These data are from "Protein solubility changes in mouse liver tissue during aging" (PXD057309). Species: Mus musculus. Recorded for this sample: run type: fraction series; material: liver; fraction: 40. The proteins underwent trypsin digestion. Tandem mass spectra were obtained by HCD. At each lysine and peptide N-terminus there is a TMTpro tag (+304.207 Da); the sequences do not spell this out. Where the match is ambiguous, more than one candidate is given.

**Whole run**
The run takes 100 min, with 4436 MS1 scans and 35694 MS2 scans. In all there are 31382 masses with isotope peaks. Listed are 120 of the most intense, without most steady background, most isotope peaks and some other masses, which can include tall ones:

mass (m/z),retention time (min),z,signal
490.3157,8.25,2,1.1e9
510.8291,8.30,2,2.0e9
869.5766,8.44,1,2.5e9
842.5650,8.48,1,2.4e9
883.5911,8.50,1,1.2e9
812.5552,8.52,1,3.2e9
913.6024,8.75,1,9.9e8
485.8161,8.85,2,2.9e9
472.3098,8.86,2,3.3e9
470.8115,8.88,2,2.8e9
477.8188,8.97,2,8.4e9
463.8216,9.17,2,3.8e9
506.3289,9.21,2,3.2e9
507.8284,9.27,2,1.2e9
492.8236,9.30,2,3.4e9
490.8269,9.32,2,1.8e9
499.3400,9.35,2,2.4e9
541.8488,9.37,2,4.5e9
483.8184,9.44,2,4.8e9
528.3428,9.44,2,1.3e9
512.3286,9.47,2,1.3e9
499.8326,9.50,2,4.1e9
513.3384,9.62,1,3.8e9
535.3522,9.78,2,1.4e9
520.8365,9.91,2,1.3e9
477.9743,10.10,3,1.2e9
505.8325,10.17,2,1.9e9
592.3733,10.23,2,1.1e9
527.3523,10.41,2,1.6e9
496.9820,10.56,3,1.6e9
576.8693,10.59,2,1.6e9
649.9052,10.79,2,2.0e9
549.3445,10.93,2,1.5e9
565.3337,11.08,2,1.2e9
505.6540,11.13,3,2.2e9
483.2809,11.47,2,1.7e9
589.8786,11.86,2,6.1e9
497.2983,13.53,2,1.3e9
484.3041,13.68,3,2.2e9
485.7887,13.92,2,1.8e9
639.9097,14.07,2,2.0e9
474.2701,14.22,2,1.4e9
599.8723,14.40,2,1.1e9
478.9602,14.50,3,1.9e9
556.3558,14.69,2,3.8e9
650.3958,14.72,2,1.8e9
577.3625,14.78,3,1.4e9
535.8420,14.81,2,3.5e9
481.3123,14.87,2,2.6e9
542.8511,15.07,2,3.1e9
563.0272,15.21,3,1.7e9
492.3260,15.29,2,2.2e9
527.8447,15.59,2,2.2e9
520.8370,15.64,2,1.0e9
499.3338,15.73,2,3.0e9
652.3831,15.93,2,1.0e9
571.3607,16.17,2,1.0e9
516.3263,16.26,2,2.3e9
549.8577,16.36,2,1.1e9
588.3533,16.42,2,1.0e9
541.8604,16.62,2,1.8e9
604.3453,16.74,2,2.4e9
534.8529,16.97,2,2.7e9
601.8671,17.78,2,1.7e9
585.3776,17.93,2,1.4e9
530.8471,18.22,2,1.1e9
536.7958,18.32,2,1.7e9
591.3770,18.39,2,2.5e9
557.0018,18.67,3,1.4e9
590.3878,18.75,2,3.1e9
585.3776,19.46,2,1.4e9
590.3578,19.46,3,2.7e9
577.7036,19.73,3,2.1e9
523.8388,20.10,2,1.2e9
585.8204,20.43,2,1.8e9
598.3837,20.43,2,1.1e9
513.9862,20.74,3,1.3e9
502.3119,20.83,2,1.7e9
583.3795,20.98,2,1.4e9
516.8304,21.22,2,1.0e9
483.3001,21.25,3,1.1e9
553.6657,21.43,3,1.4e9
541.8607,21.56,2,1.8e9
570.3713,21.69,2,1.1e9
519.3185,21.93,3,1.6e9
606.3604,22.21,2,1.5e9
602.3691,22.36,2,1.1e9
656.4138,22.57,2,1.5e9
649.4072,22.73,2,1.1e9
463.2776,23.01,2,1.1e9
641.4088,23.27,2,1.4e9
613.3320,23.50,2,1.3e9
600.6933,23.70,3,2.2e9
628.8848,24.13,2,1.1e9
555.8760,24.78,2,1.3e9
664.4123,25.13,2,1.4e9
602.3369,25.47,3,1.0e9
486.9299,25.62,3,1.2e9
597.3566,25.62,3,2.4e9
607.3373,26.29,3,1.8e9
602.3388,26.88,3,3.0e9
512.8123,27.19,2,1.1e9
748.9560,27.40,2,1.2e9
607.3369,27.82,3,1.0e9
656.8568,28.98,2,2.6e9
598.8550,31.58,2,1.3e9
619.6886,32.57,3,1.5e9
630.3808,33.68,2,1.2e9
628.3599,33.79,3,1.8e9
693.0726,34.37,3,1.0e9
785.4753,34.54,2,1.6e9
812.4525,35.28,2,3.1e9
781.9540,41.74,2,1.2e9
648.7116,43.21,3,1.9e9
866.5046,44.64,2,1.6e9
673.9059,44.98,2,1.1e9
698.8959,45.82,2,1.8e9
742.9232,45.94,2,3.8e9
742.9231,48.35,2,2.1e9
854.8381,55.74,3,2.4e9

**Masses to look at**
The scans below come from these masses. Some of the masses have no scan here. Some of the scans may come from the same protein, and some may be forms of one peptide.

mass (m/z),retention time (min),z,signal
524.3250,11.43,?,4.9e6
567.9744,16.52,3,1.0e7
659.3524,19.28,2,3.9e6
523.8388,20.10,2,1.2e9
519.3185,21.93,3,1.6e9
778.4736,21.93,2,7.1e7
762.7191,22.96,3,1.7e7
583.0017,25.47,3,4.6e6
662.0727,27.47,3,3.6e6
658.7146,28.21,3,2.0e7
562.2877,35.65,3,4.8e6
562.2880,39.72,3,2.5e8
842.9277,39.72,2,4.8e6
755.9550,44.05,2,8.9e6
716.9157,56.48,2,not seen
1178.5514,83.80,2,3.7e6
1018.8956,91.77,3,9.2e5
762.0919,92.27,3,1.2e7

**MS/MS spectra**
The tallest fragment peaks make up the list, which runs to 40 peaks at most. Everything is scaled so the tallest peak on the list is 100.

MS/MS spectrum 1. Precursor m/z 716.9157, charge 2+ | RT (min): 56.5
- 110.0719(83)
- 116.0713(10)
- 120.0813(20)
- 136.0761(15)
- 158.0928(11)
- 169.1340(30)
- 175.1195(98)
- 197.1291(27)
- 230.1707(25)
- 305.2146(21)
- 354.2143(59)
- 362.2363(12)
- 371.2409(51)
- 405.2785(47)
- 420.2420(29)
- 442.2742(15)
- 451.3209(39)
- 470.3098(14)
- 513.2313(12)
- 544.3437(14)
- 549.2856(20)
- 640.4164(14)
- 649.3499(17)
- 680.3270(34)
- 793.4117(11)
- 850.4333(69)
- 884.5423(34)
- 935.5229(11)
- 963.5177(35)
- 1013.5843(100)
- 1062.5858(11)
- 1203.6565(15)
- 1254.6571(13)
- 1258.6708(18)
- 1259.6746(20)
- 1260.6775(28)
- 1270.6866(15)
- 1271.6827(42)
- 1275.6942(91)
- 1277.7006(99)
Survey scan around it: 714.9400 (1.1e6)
Candidate sequences:
1. DEMLGLVPVR (confidence 0.99)
From: DNA repair protein RAD50 (Rad50, P70388)
Labelled peaks: y1 at 175.12; y3 at 371.24; y4 at 470.31; y6 at 640.42; y8 at 884.54; y9 at 1013.58; b1 at 420.24; b2 at 549.29; b3 at 680.33; b4 at 793.41; b5 at 850.43; b6 at 963.52; b7 at 1062.59; y1-NH3 at 158.09; y3-NH3 at 354.21; a6 at 935.52; internal VP-CO at 169.13; internal VP at 197.13; cleaved tag at 305.21

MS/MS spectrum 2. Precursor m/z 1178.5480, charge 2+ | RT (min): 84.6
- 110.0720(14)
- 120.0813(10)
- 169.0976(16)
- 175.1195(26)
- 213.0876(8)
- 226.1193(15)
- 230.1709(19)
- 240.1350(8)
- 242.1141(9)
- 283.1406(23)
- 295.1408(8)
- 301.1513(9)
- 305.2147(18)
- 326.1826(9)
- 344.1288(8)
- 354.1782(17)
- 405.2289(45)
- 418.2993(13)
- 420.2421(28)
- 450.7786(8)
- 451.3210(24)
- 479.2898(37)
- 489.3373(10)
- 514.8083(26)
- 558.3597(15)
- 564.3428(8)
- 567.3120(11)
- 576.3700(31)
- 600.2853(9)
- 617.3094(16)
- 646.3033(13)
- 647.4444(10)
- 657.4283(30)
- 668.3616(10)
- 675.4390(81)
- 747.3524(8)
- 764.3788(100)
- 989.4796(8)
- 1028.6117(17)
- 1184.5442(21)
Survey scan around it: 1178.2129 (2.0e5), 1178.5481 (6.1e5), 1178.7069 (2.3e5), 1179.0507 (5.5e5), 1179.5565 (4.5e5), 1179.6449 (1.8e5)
Candidate sequences:
1. DFTFNQDSFADFPDMVR (confidence 0.90)
From: Lysosomal alpha-glucosidase (Gaa, P70699)
Labelled peaks: y1 at 175.12; y3 at 405.23; y5 at 617.31; y6 at 764.38; y10 at 1184.54; b1 at 420.24; b2 at 567.31; b3 at 668.36; y5-NH3 at 600.29; y6-NH3 at 747.35; internal PDM at 344.13; imm(F) at 120.08; cleaved tag at 305.21

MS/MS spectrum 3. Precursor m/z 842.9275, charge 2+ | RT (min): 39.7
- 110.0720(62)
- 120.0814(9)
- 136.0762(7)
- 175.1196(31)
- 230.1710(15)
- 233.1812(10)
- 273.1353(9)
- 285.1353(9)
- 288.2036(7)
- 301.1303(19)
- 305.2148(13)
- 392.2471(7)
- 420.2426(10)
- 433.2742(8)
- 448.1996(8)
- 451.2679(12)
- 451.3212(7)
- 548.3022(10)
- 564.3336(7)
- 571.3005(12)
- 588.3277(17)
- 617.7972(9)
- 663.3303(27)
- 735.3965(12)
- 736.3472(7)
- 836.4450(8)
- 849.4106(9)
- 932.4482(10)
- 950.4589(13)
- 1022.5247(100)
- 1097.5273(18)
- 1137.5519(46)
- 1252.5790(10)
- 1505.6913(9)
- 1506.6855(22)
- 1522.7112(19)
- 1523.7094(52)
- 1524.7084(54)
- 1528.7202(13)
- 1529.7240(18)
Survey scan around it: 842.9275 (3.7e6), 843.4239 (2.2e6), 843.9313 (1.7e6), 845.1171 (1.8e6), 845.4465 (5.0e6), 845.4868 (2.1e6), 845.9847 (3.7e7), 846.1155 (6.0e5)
Candidate sequences:
1. QDDWTFHYLR (confidence 0.99)
From: NADH dehydrogenase [ubiquinone] 1 alpha subcomplex subunit 10, mitochondrial (Ndufa10, Q99LC3)
Labelled peaks: y1 at 175.12; y2 at 288.20; y3 at 451.27; y4 at 588.33; y5 at 735.40; y6 at 836.45; y7 at 1022.52; y8 at 1137.55; y9 at 1252.58; b1 at 433.27; b2 at 548.30; b3 at 663.33; b4 at 849.41; b5 at 950.46; b6 at 1097.53; b7++ at 617.80; y4-NH3 at 571.30; b5-H2O at 932.45; internal HY-CO at 273.14; internal FH at 285.14; internal HY at 301.13; internal FHY at 448.20; imm(H) at 110.07; imm(F) at 120.08; imm(Y) at 136.08; cleaved tag at 305.21

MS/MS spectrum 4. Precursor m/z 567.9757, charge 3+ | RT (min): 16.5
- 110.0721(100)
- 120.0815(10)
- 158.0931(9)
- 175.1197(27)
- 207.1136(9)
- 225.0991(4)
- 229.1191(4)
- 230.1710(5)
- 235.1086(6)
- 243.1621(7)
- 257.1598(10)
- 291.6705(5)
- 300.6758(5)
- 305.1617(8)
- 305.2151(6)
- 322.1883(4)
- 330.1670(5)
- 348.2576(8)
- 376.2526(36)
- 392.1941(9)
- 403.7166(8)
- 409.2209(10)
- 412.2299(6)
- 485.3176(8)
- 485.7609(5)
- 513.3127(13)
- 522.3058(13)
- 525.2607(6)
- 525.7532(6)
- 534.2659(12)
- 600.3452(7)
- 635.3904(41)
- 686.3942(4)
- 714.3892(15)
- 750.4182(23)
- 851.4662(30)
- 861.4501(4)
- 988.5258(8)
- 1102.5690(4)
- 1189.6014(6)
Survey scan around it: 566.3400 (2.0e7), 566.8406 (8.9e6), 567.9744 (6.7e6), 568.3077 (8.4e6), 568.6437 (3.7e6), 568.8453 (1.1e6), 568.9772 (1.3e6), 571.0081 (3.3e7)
Candidate sequences:
1. AHSNHTDIISFR (confidence 0.99)
From: Alanine--glyoxylate aminotransferase 2, mitochondrial (Agxt2, Q3UEG6)
Labelled peaks: y1 at 175.12; y2 at 322.19; y3 at 409.22; y4 at 522.31; y5 at 635.39; y6 at 750.42; y7 at 851.47; y8 at 988.53; y9 at 1102.57; y10 at 1189.60; b1 at 376.25; b2 at 513.31; b2++ at 257.16; b3 at 600.35; b3++ at 300.68; b4 at 714.39; b7++ at 534.27; y1-NH3 at 158.09; y2-NH3 at 305.16; y3-NH3 at 392.19; y8-H2O++ at 485.76; b3-H2O++ at 291.67; b7-H2O++ at 525.26; b7-NH3++ at 525.75; a1 at 348.26; a2 at 485.32; a4 at 686.39; internal SF-CO at 207.11; internal HS at 225.10; internal DI at 229.12; internal SF at 235.11; internal TDI at 330.17; imm(H) at 110.07; imm(F) at 120.08; cleaved tag at 305.22

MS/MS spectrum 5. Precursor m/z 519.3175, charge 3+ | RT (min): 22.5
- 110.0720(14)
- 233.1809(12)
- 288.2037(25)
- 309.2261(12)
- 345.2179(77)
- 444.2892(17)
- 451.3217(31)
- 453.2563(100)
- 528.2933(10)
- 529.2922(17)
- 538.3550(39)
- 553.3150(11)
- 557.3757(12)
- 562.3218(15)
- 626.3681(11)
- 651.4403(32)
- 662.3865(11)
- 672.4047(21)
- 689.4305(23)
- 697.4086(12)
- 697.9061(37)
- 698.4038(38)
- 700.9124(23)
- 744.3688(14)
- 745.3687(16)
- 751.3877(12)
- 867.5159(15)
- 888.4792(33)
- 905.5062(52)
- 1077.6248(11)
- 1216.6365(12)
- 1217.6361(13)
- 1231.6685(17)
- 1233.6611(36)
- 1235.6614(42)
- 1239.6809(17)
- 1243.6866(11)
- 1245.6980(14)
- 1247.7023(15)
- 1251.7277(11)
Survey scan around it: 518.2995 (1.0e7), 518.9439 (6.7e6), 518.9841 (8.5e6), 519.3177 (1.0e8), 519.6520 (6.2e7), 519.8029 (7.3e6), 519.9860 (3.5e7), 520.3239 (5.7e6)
Candidate sequences:
1. RIDTDLSK (confidence 0.98)
From: Succinate dehydrogenase [ubiquinone] iron-sulfur subunit, mitochondrial (Sdhb, Q9CQA3)
Labelled peaks: y1 at 451.32; y2 at 538.36; y3 at 651.44; y5 at 867.52; b3 at 689.43; b3++ at 345.22; b5 at 905.51; b5++ at 453.26; b7++ at 553.32; y7-H2O at 1077.62; b2-NH3 at 557.38; b3-NH3 at 672.40; b5-NH3 at 888.48

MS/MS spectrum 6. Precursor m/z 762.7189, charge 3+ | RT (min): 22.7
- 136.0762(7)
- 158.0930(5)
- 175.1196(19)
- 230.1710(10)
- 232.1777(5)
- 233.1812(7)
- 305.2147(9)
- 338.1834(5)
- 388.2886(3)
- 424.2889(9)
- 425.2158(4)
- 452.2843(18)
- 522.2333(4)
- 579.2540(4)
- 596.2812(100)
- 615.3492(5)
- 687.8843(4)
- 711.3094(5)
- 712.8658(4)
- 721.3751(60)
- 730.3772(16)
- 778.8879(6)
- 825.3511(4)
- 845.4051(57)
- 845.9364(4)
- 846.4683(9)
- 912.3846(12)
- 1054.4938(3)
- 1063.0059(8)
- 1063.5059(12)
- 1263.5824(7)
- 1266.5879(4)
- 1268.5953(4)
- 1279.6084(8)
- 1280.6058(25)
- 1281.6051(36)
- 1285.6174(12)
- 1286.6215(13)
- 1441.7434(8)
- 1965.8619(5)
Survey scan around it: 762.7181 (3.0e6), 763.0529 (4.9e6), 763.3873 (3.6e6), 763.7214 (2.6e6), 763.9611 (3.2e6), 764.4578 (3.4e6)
Candidate sequences:
1. FYDDPKSNDGNSYR (confidence 0.99)
From: NADH dehydrogenase [ubiquinone] 1 alpha subcomplex subunit 10, mitochondrial (Ndufa10, Q99LC3)
Labelled peaks: y1 at 175.12; y2 at 338.18; y3 at 425.22; y5 at 596.28; y6 at 711.31; y7 at 825.35; y8 at 912.38; y10 at 1441.74; y10++ at 721.38; y11++ at 778.89; b1 at 452.28; b2 at 615.35; b3 at 730.38; b4 at 845.41; b6++ at 687.88; b9++ at 845.94; y1-NH3 at 158.09; y4-NH3 at 522.23; y5-NH3 at 579.25; y10-NH3++ at 712.87; a1 at 424.29; internal PKSND at 846.47; imm(Y) at 136.08; cleaved tag at 305.21

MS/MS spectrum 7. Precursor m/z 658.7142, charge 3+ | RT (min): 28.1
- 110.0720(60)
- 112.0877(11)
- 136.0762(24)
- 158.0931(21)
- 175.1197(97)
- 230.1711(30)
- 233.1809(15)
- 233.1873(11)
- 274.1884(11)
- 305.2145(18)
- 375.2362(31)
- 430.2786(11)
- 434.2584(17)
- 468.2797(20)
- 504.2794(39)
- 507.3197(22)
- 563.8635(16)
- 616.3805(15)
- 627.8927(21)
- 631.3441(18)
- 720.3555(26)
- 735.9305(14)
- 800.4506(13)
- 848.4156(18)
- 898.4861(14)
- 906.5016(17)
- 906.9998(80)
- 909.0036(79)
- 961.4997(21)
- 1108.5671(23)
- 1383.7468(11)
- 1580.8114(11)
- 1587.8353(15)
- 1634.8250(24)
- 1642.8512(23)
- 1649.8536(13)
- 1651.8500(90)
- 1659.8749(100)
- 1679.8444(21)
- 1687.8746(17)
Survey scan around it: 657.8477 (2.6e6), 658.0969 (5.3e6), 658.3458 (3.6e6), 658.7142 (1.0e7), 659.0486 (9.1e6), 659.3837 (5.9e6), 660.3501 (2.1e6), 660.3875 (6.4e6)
Candidate sequences:
1. EKFLQSEETVR (confidence 0.99)
From: Seminal vesicle secretory protein 4 (Svs4, P18419)
Labelled peaks: y1 at 175.12; y2 at 274.19; y3 at 375.24; y4 at 504.28; y6 at 720.36; y7 at 848.42; y8 at 961.50; y9 at 1108.57; b1 at 434.26; b3++ at 507.32; b4++ at 563.86; b5++ at 627.89; b7++ at 735.93; b8++ at 800.45; y1-NH3 at 158.09; imm(R-NH3) at 112.09; cleaved tag at 305.21

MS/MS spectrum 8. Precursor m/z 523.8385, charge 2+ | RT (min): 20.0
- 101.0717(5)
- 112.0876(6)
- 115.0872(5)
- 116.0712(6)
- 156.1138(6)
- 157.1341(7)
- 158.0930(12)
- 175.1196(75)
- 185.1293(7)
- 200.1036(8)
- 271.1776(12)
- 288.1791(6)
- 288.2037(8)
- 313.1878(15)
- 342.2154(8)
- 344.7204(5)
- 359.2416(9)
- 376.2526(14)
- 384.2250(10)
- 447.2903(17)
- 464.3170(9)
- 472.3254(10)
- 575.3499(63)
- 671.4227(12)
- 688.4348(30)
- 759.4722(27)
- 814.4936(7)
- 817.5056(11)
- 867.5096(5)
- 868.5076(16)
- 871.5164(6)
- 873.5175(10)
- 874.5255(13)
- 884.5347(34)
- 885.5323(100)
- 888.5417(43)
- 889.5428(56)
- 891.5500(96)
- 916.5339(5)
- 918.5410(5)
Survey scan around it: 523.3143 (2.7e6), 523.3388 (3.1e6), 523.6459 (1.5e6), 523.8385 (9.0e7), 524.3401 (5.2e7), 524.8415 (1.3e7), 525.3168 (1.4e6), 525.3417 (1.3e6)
Candidate sequences:
1. AAQLAIR (confidence 0.99)
From: Putative large ribosomal subunit protein eL32' (Rpl32-ps, P17932) (or a close relative)
Labelled peaks: y1 at 175.12; y2 at 288.20; y3 at 359.24; y4 at 472.33; y6 at 671.42; b1 at 376.25; b2 at 447.29; b3 at 575.35; b4 at 688.43; b5 at 759.47; y1-NH3 at 158.09; y2-NH3 at 271.18; y3-NH3 at 342.22; internal AQL at 313.19; internal AQLA at 384.23; imm(Q) at 101.07; imm(R-NH3) at 112.09

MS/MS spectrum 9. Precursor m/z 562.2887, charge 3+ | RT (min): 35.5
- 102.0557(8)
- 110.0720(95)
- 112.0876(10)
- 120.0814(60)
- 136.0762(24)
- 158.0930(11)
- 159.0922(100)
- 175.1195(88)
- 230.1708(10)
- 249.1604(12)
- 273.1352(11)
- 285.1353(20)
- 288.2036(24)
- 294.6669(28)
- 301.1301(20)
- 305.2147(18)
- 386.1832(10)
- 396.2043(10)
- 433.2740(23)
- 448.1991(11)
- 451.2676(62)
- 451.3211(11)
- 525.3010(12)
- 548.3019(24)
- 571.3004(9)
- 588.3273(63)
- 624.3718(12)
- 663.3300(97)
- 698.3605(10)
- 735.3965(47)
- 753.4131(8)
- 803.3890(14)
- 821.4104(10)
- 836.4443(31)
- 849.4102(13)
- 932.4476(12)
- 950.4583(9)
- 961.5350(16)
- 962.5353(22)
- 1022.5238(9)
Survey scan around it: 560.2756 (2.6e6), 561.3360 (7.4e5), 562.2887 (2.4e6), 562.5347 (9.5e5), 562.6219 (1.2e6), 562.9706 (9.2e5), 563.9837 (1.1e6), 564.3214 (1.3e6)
The same neutral mass as scan 3, at another charge, but 4 min earlier. Shared peaks include scan 3's b5, y1, y2, y3, y4, y5, y6 and y7.
Candidate sequences:
1. QDDWTFHYLR (confidence 0.99)
From: NADH dehydrogenase [ubiquinone] 1 alpha subcomplex subunit 10, mitochondrial (Ndufa10, Q99LC3)
Labelled peaks: y1 at 175.12; y2 at 288.20; y3 at 451.27; y4 at 588.33; y4++ at 294.67; y5 at 735.40; y6 at 836.44; y7 at 1022.52; b1 at 433.27; b2 at 548.30; b3 at 663.33; b4 at 849.41; b5 at 950.46; y1-NH3 at 158.09; y4-NH3 at 571.30; b5-H2O at 932.45; a4 at 821.41; internal HY-CO at 273.14; internal FH at 285.14; internal HY at 301.13; internal TFH at 386.18; internal FHY at 448.20; imm(H) at 110.07; imm(R-NH3) at 112.09; imm(F) at 120.08; imm(Y) at 136.08; imm(W) at 159.09; cleaved tag at 305.21

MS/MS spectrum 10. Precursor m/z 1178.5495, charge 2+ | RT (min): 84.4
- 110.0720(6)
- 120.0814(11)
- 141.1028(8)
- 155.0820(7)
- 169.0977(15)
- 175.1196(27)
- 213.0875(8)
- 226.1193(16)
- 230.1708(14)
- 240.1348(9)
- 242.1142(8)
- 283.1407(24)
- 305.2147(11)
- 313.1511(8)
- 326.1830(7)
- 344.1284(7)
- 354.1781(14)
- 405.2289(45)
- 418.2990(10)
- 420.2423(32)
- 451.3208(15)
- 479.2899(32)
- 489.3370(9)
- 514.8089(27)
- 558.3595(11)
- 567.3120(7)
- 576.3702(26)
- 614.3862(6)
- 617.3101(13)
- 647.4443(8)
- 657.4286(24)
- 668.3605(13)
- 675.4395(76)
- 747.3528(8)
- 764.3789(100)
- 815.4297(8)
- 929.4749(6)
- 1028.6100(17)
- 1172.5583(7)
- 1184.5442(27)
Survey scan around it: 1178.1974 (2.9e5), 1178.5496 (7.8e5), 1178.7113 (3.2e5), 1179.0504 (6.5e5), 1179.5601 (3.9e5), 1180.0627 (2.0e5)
The same precursor as scan 2 and at about the same time. Recurring here: scan 2's b1, b2, b3, y1, y3, y5, y6 and y10.
Candidate sequences:
1. DFTFNQDSFADFPDMVR (confidence 0.99)
From: Lysosomal alpha-glucosidase (Gaa, P70699)
Labelled peaks: y1 at 175.12; y3 at 405.23; y5 at 617.31; y6 at 764.38; y10 at 1184.54; b1 at 420.24; b2 at 567.31; b3 at 668.36; b4 at 815.43; b5 at 929.47; b7 at 1172.56; y6-NH3 at 747.35; internal PD at 213.09; internal PDM at 344.13; imm(F) at 120.08; cleaved tag at 305.21

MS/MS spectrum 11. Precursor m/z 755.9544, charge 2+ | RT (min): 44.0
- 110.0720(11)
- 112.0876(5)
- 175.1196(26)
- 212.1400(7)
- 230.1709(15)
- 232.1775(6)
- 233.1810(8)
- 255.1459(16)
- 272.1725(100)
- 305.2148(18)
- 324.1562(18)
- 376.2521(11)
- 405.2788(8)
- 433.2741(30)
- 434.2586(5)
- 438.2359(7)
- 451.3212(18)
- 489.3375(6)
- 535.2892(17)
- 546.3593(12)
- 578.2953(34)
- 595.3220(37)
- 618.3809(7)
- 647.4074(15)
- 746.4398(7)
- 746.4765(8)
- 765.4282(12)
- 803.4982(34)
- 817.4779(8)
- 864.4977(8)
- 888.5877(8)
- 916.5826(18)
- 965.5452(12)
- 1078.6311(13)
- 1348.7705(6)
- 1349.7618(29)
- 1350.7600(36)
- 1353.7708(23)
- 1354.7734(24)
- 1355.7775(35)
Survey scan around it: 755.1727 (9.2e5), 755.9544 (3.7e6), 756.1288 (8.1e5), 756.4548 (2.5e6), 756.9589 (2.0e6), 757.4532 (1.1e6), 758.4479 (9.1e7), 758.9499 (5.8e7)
Candidate sequences:
1. QLTVGLPPEPR (confidence 0.99)
From: Phosphorylase b kinase regulatory subunit alpha, liver isoform (Phka2, Q8BWJ3)
Labelled peaks: y1 at 175.12; y2 at 272.17; y5 at 595.32; y7 at 765.43; y8 at 864.50; y9 at 965.55; y10 at 1078.63; b1 at 433.27; b2 at 546.36; b3 at 647.41; b4 at 746.48; b5 at 803.50; b6 at 916.58; y2-NH3 at 255.15; y5-NH3 at 578.30; a1 at 405.28; a6 at 888.59; internal PPE at 324.16; imm(R-NH3) at 112.09; cleaved tag at 305.21

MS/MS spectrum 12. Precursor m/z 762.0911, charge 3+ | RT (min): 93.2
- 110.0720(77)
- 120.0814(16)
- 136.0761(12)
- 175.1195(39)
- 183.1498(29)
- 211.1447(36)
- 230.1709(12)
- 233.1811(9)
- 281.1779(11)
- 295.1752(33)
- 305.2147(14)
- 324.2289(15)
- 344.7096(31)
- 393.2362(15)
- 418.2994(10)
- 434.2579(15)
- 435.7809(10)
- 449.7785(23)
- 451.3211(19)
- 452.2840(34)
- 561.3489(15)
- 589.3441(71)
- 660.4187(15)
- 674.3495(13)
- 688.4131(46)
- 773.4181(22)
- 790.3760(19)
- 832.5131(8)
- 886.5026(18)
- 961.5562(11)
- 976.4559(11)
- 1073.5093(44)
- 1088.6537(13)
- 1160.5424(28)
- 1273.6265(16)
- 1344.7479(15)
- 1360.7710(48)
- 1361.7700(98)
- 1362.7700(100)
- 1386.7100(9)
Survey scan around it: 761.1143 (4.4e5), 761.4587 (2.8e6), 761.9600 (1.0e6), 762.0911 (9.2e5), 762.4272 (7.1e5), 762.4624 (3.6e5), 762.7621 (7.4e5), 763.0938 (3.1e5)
Candidate sequences:
1. FHVPLLLSPWSYTTYR (confidence 0.99)
From: 5-hydroxyisourate hydrolase (Urah, Q9CRB3)
Labelled peaks: y1 at 175.12; y6 at 790.38; y7 at 976.46; y8 at 1073.51; y9 at 1160.54; y10 at 1273.63; y11 at 1386.71; b1 at 452.28; b2 at 589.34; b2++ at 295.18; b3 at 688.41; b3++ at 344.71; b4++ at 393.24; b5++ at 449.78; a2 at 561.35; a3 at 660.42; internal PL-CO at 183.15; internal PL at 211.14; internal PLL at 324.23; imm(H) at 110.07; imm(F) at 120.08; imm(Y) at 136.08; cleaved tag at 305.21

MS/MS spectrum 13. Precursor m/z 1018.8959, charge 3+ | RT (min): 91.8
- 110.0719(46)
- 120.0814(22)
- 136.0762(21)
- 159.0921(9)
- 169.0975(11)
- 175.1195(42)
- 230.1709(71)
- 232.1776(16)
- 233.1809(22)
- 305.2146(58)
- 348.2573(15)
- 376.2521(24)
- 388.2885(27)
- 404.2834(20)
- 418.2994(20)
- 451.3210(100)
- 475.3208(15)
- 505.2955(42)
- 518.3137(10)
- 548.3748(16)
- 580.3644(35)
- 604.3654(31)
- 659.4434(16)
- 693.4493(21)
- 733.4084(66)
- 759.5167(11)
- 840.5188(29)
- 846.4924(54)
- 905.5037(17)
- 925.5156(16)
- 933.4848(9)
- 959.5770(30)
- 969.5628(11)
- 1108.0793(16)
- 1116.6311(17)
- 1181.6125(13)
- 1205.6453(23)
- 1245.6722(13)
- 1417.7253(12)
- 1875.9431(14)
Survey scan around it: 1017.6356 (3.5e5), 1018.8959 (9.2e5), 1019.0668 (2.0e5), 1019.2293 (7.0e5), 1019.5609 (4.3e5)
Candidate sequences:
1. AEVELIMDKGDEFEFLEK (confidence 0.99)
From: E3 ubiquitin/ISG15 ligase TRIM25 (Trim25, Q61510)
Labelled peaks: y1 at 451.32; y2 at 580.36; y3 at 693.45; y4 at 840.52; y5 at 969.56; y6 at 1116.63; y7 at 1245.67; y9 at 1417.73; y10++ at 925.52; b1 at 376.25; b2 at 505.30; b3 at 604.37; b4 at 733.41; b5 at 846.49; b6 at 959.58; b8 at 1205.65; b11++ at 905.50; b14++ at 1108.08; b15++ at 1181.61; a1 at 348.26; imm(F) at 120.08; cleaved tag at 305.21

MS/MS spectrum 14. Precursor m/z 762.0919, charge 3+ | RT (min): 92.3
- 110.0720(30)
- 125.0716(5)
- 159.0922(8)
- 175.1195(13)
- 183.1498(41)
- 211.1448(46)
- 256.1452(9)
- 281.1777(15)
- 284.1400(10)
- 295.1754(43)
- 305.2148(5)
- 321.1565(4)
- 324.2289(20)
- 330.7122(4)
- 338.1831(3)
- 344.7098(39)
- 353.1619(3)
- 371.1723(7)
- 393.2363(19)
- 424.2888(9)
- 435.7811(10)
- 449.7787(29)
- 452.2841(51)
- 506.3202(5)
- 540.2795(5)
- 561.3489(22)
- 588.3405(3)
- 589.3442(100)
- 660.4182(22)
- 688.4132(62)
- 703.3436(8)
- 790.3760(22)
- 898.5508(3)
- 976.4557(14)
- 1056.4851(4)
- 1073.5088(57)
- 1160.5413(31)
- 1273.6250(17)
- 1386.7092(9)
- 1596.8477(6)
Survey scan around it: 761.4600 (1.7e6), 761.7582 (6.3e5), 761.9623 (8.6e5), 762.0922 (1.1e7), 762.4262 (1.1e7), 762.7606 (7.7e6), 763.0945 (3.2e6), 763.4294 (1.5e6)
Same precursor as scan 12. The peaks in common include that scan's b5++, y1, y6, y7, y8, y9, y10 and y11.
Candidate sequences:
1. FHVPLLLSPWSYTTYR (confidence 0.99)
From: 5-hydroxyisourate hydrolase (Urah, Q9CRB3)
Labelled peaks: y1 at 175.12; y2 at 338.18; y4 at 540.28; y5 at 703.34; y6 at 790.38; y7 at 976.46; y8 at 1073.51; y9 at 1160.54; y10 at 1273.63; y11 at 1386.71; y13 at 1596.85; b1 at 452.28; b2 at 589.34; b2++ at 295.18; b3 at 688.41; b3++ at 344.71; b4++ at 393.24; b5 at 898.55; b5++ at 449.78; b6++ at 506.32; y2-NH3 at 321.16; y8-NH3 at 1056.49; a1 at 424.29; a2 at 561.35; a3 at 660.42; internal PL-CO at 183.15; internal PL at 211.14; internal PW-CO at 256.15; internal PW at 284.14; internal PLL at 324.23; internal SPW-H2O at 353.16; internal SPW at 371.17; imm(H) at 110.07; imm(W) at 159.09; cleaved tag at 305.21

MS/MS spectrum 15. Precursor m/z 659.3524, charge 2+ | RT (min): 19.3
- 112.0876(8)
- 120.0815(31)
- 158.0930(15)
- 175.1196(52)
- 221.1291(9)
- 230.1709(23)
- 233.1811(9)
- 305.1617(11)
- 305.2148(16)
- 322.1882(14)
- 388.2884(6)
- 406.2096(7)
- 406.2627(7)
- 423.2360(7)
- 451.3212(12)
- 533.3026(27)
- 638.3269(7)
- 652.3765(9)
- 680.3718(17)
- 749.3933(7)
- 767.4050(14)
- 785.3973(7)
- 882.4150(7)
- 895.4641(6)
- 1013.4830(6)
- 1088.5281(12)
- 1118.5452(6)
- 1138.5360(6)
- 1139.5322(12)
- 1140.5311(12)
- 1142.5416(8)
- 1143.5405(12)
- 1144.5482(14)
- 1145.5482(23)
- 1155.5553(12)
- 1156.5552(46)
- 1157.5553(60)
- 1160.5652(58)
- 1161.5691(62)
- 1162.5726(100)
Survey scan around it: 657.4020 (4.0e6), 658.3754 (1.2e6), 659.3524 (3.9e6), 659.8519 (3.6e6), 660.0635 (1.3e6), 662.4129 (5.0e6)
Candidate sequences:
1. GGNFSQTFR (confidence 0.99)
From: Alanine--glyoxylate aminotransferase 2, mitochondrial (Agxt2, Q3UEG6)
Labelled peaks: y1 at 175.12; y2 at 322.19; y3 at 423.24; y5 at 638.33; y6 at 785.40; b3 at 533.30; b4 at 680.37; b5 at 767.41; b6 at 895.46; y1-NH3 at 158.09; y2-NH3 at 305.16; y3-NH3 at 406.21; y7-NH3 at 882.42; b5-H2O at 749.39; a4 at 652.38; imm(R-NH3) at 112.09; imm(F) at 120.08; cleaved tag at 305.21

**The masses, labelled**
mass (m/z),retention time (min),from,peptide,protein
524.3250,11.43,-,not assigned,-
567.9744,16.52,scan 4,AHSNHTDIISFR,Agxt2
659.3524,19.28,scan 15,GGNFSQTFR,Agxt2
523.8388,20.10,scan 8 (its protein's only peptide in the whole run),AAQLAIR,Rpl32-ps (or a close relative) (rests on one peptide)
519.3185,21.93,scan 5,RIDTDLSK,Sdhb
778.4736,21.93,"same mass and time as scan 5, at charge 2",RIDTDLSK,Sdhb
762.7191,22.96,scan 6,FYDDPKSNDGNSYR,Ndufa10
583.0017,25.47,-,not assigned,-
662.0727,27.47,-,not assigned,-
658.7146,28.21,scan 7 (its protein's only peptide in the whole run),EKFLQSEETVR,Svs4 (rests on one peptide)
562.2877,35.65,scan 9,QDDWTFHYLR,Ndufa10
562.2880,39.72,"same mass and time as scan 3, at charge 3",QDDWTFHYLR,Ndufa10
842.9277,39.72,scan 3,QDDWTFHYLR,Ndufa10
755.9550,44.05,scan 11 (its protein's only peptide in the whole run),QLTVGLPPEPR,Phka2 (rests on one peptide)
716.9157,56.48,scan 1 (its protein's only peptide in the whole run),DEMLGLVPVR,Rad50 (rests on one peptide)
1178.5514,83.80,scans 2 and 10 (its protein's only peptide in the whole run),DFTFNQDSFADFPDMVR,Gaa (rests on one peptide)
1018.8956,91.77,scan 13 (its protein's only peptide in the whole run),AEVELIMDKGDEFEFLEK,Trim25 (rests on one peptide)
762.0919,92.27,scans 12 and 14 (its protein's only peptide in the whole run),FHVPLLLSPWSYTTYR,Urah (rests on one peptide)

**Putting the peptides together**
- Scans 3, 6 and 9: 2 peptides of NADH dehydrogenase [ubiquinone] 1 alpha subcomplex subunit 10, mitochondrial (Ndufa10, Q99LC3). These scans cover residues 117-130 and 286-295 of its 355 residues.
- Scans 4 and 15: 2 peptides of Alanine--glyoxylate aminotransferase 2, mitochondrial (Agxt2, Q3UEG6). These scans cover residues 182-193 and 473-481 of its 513 residues.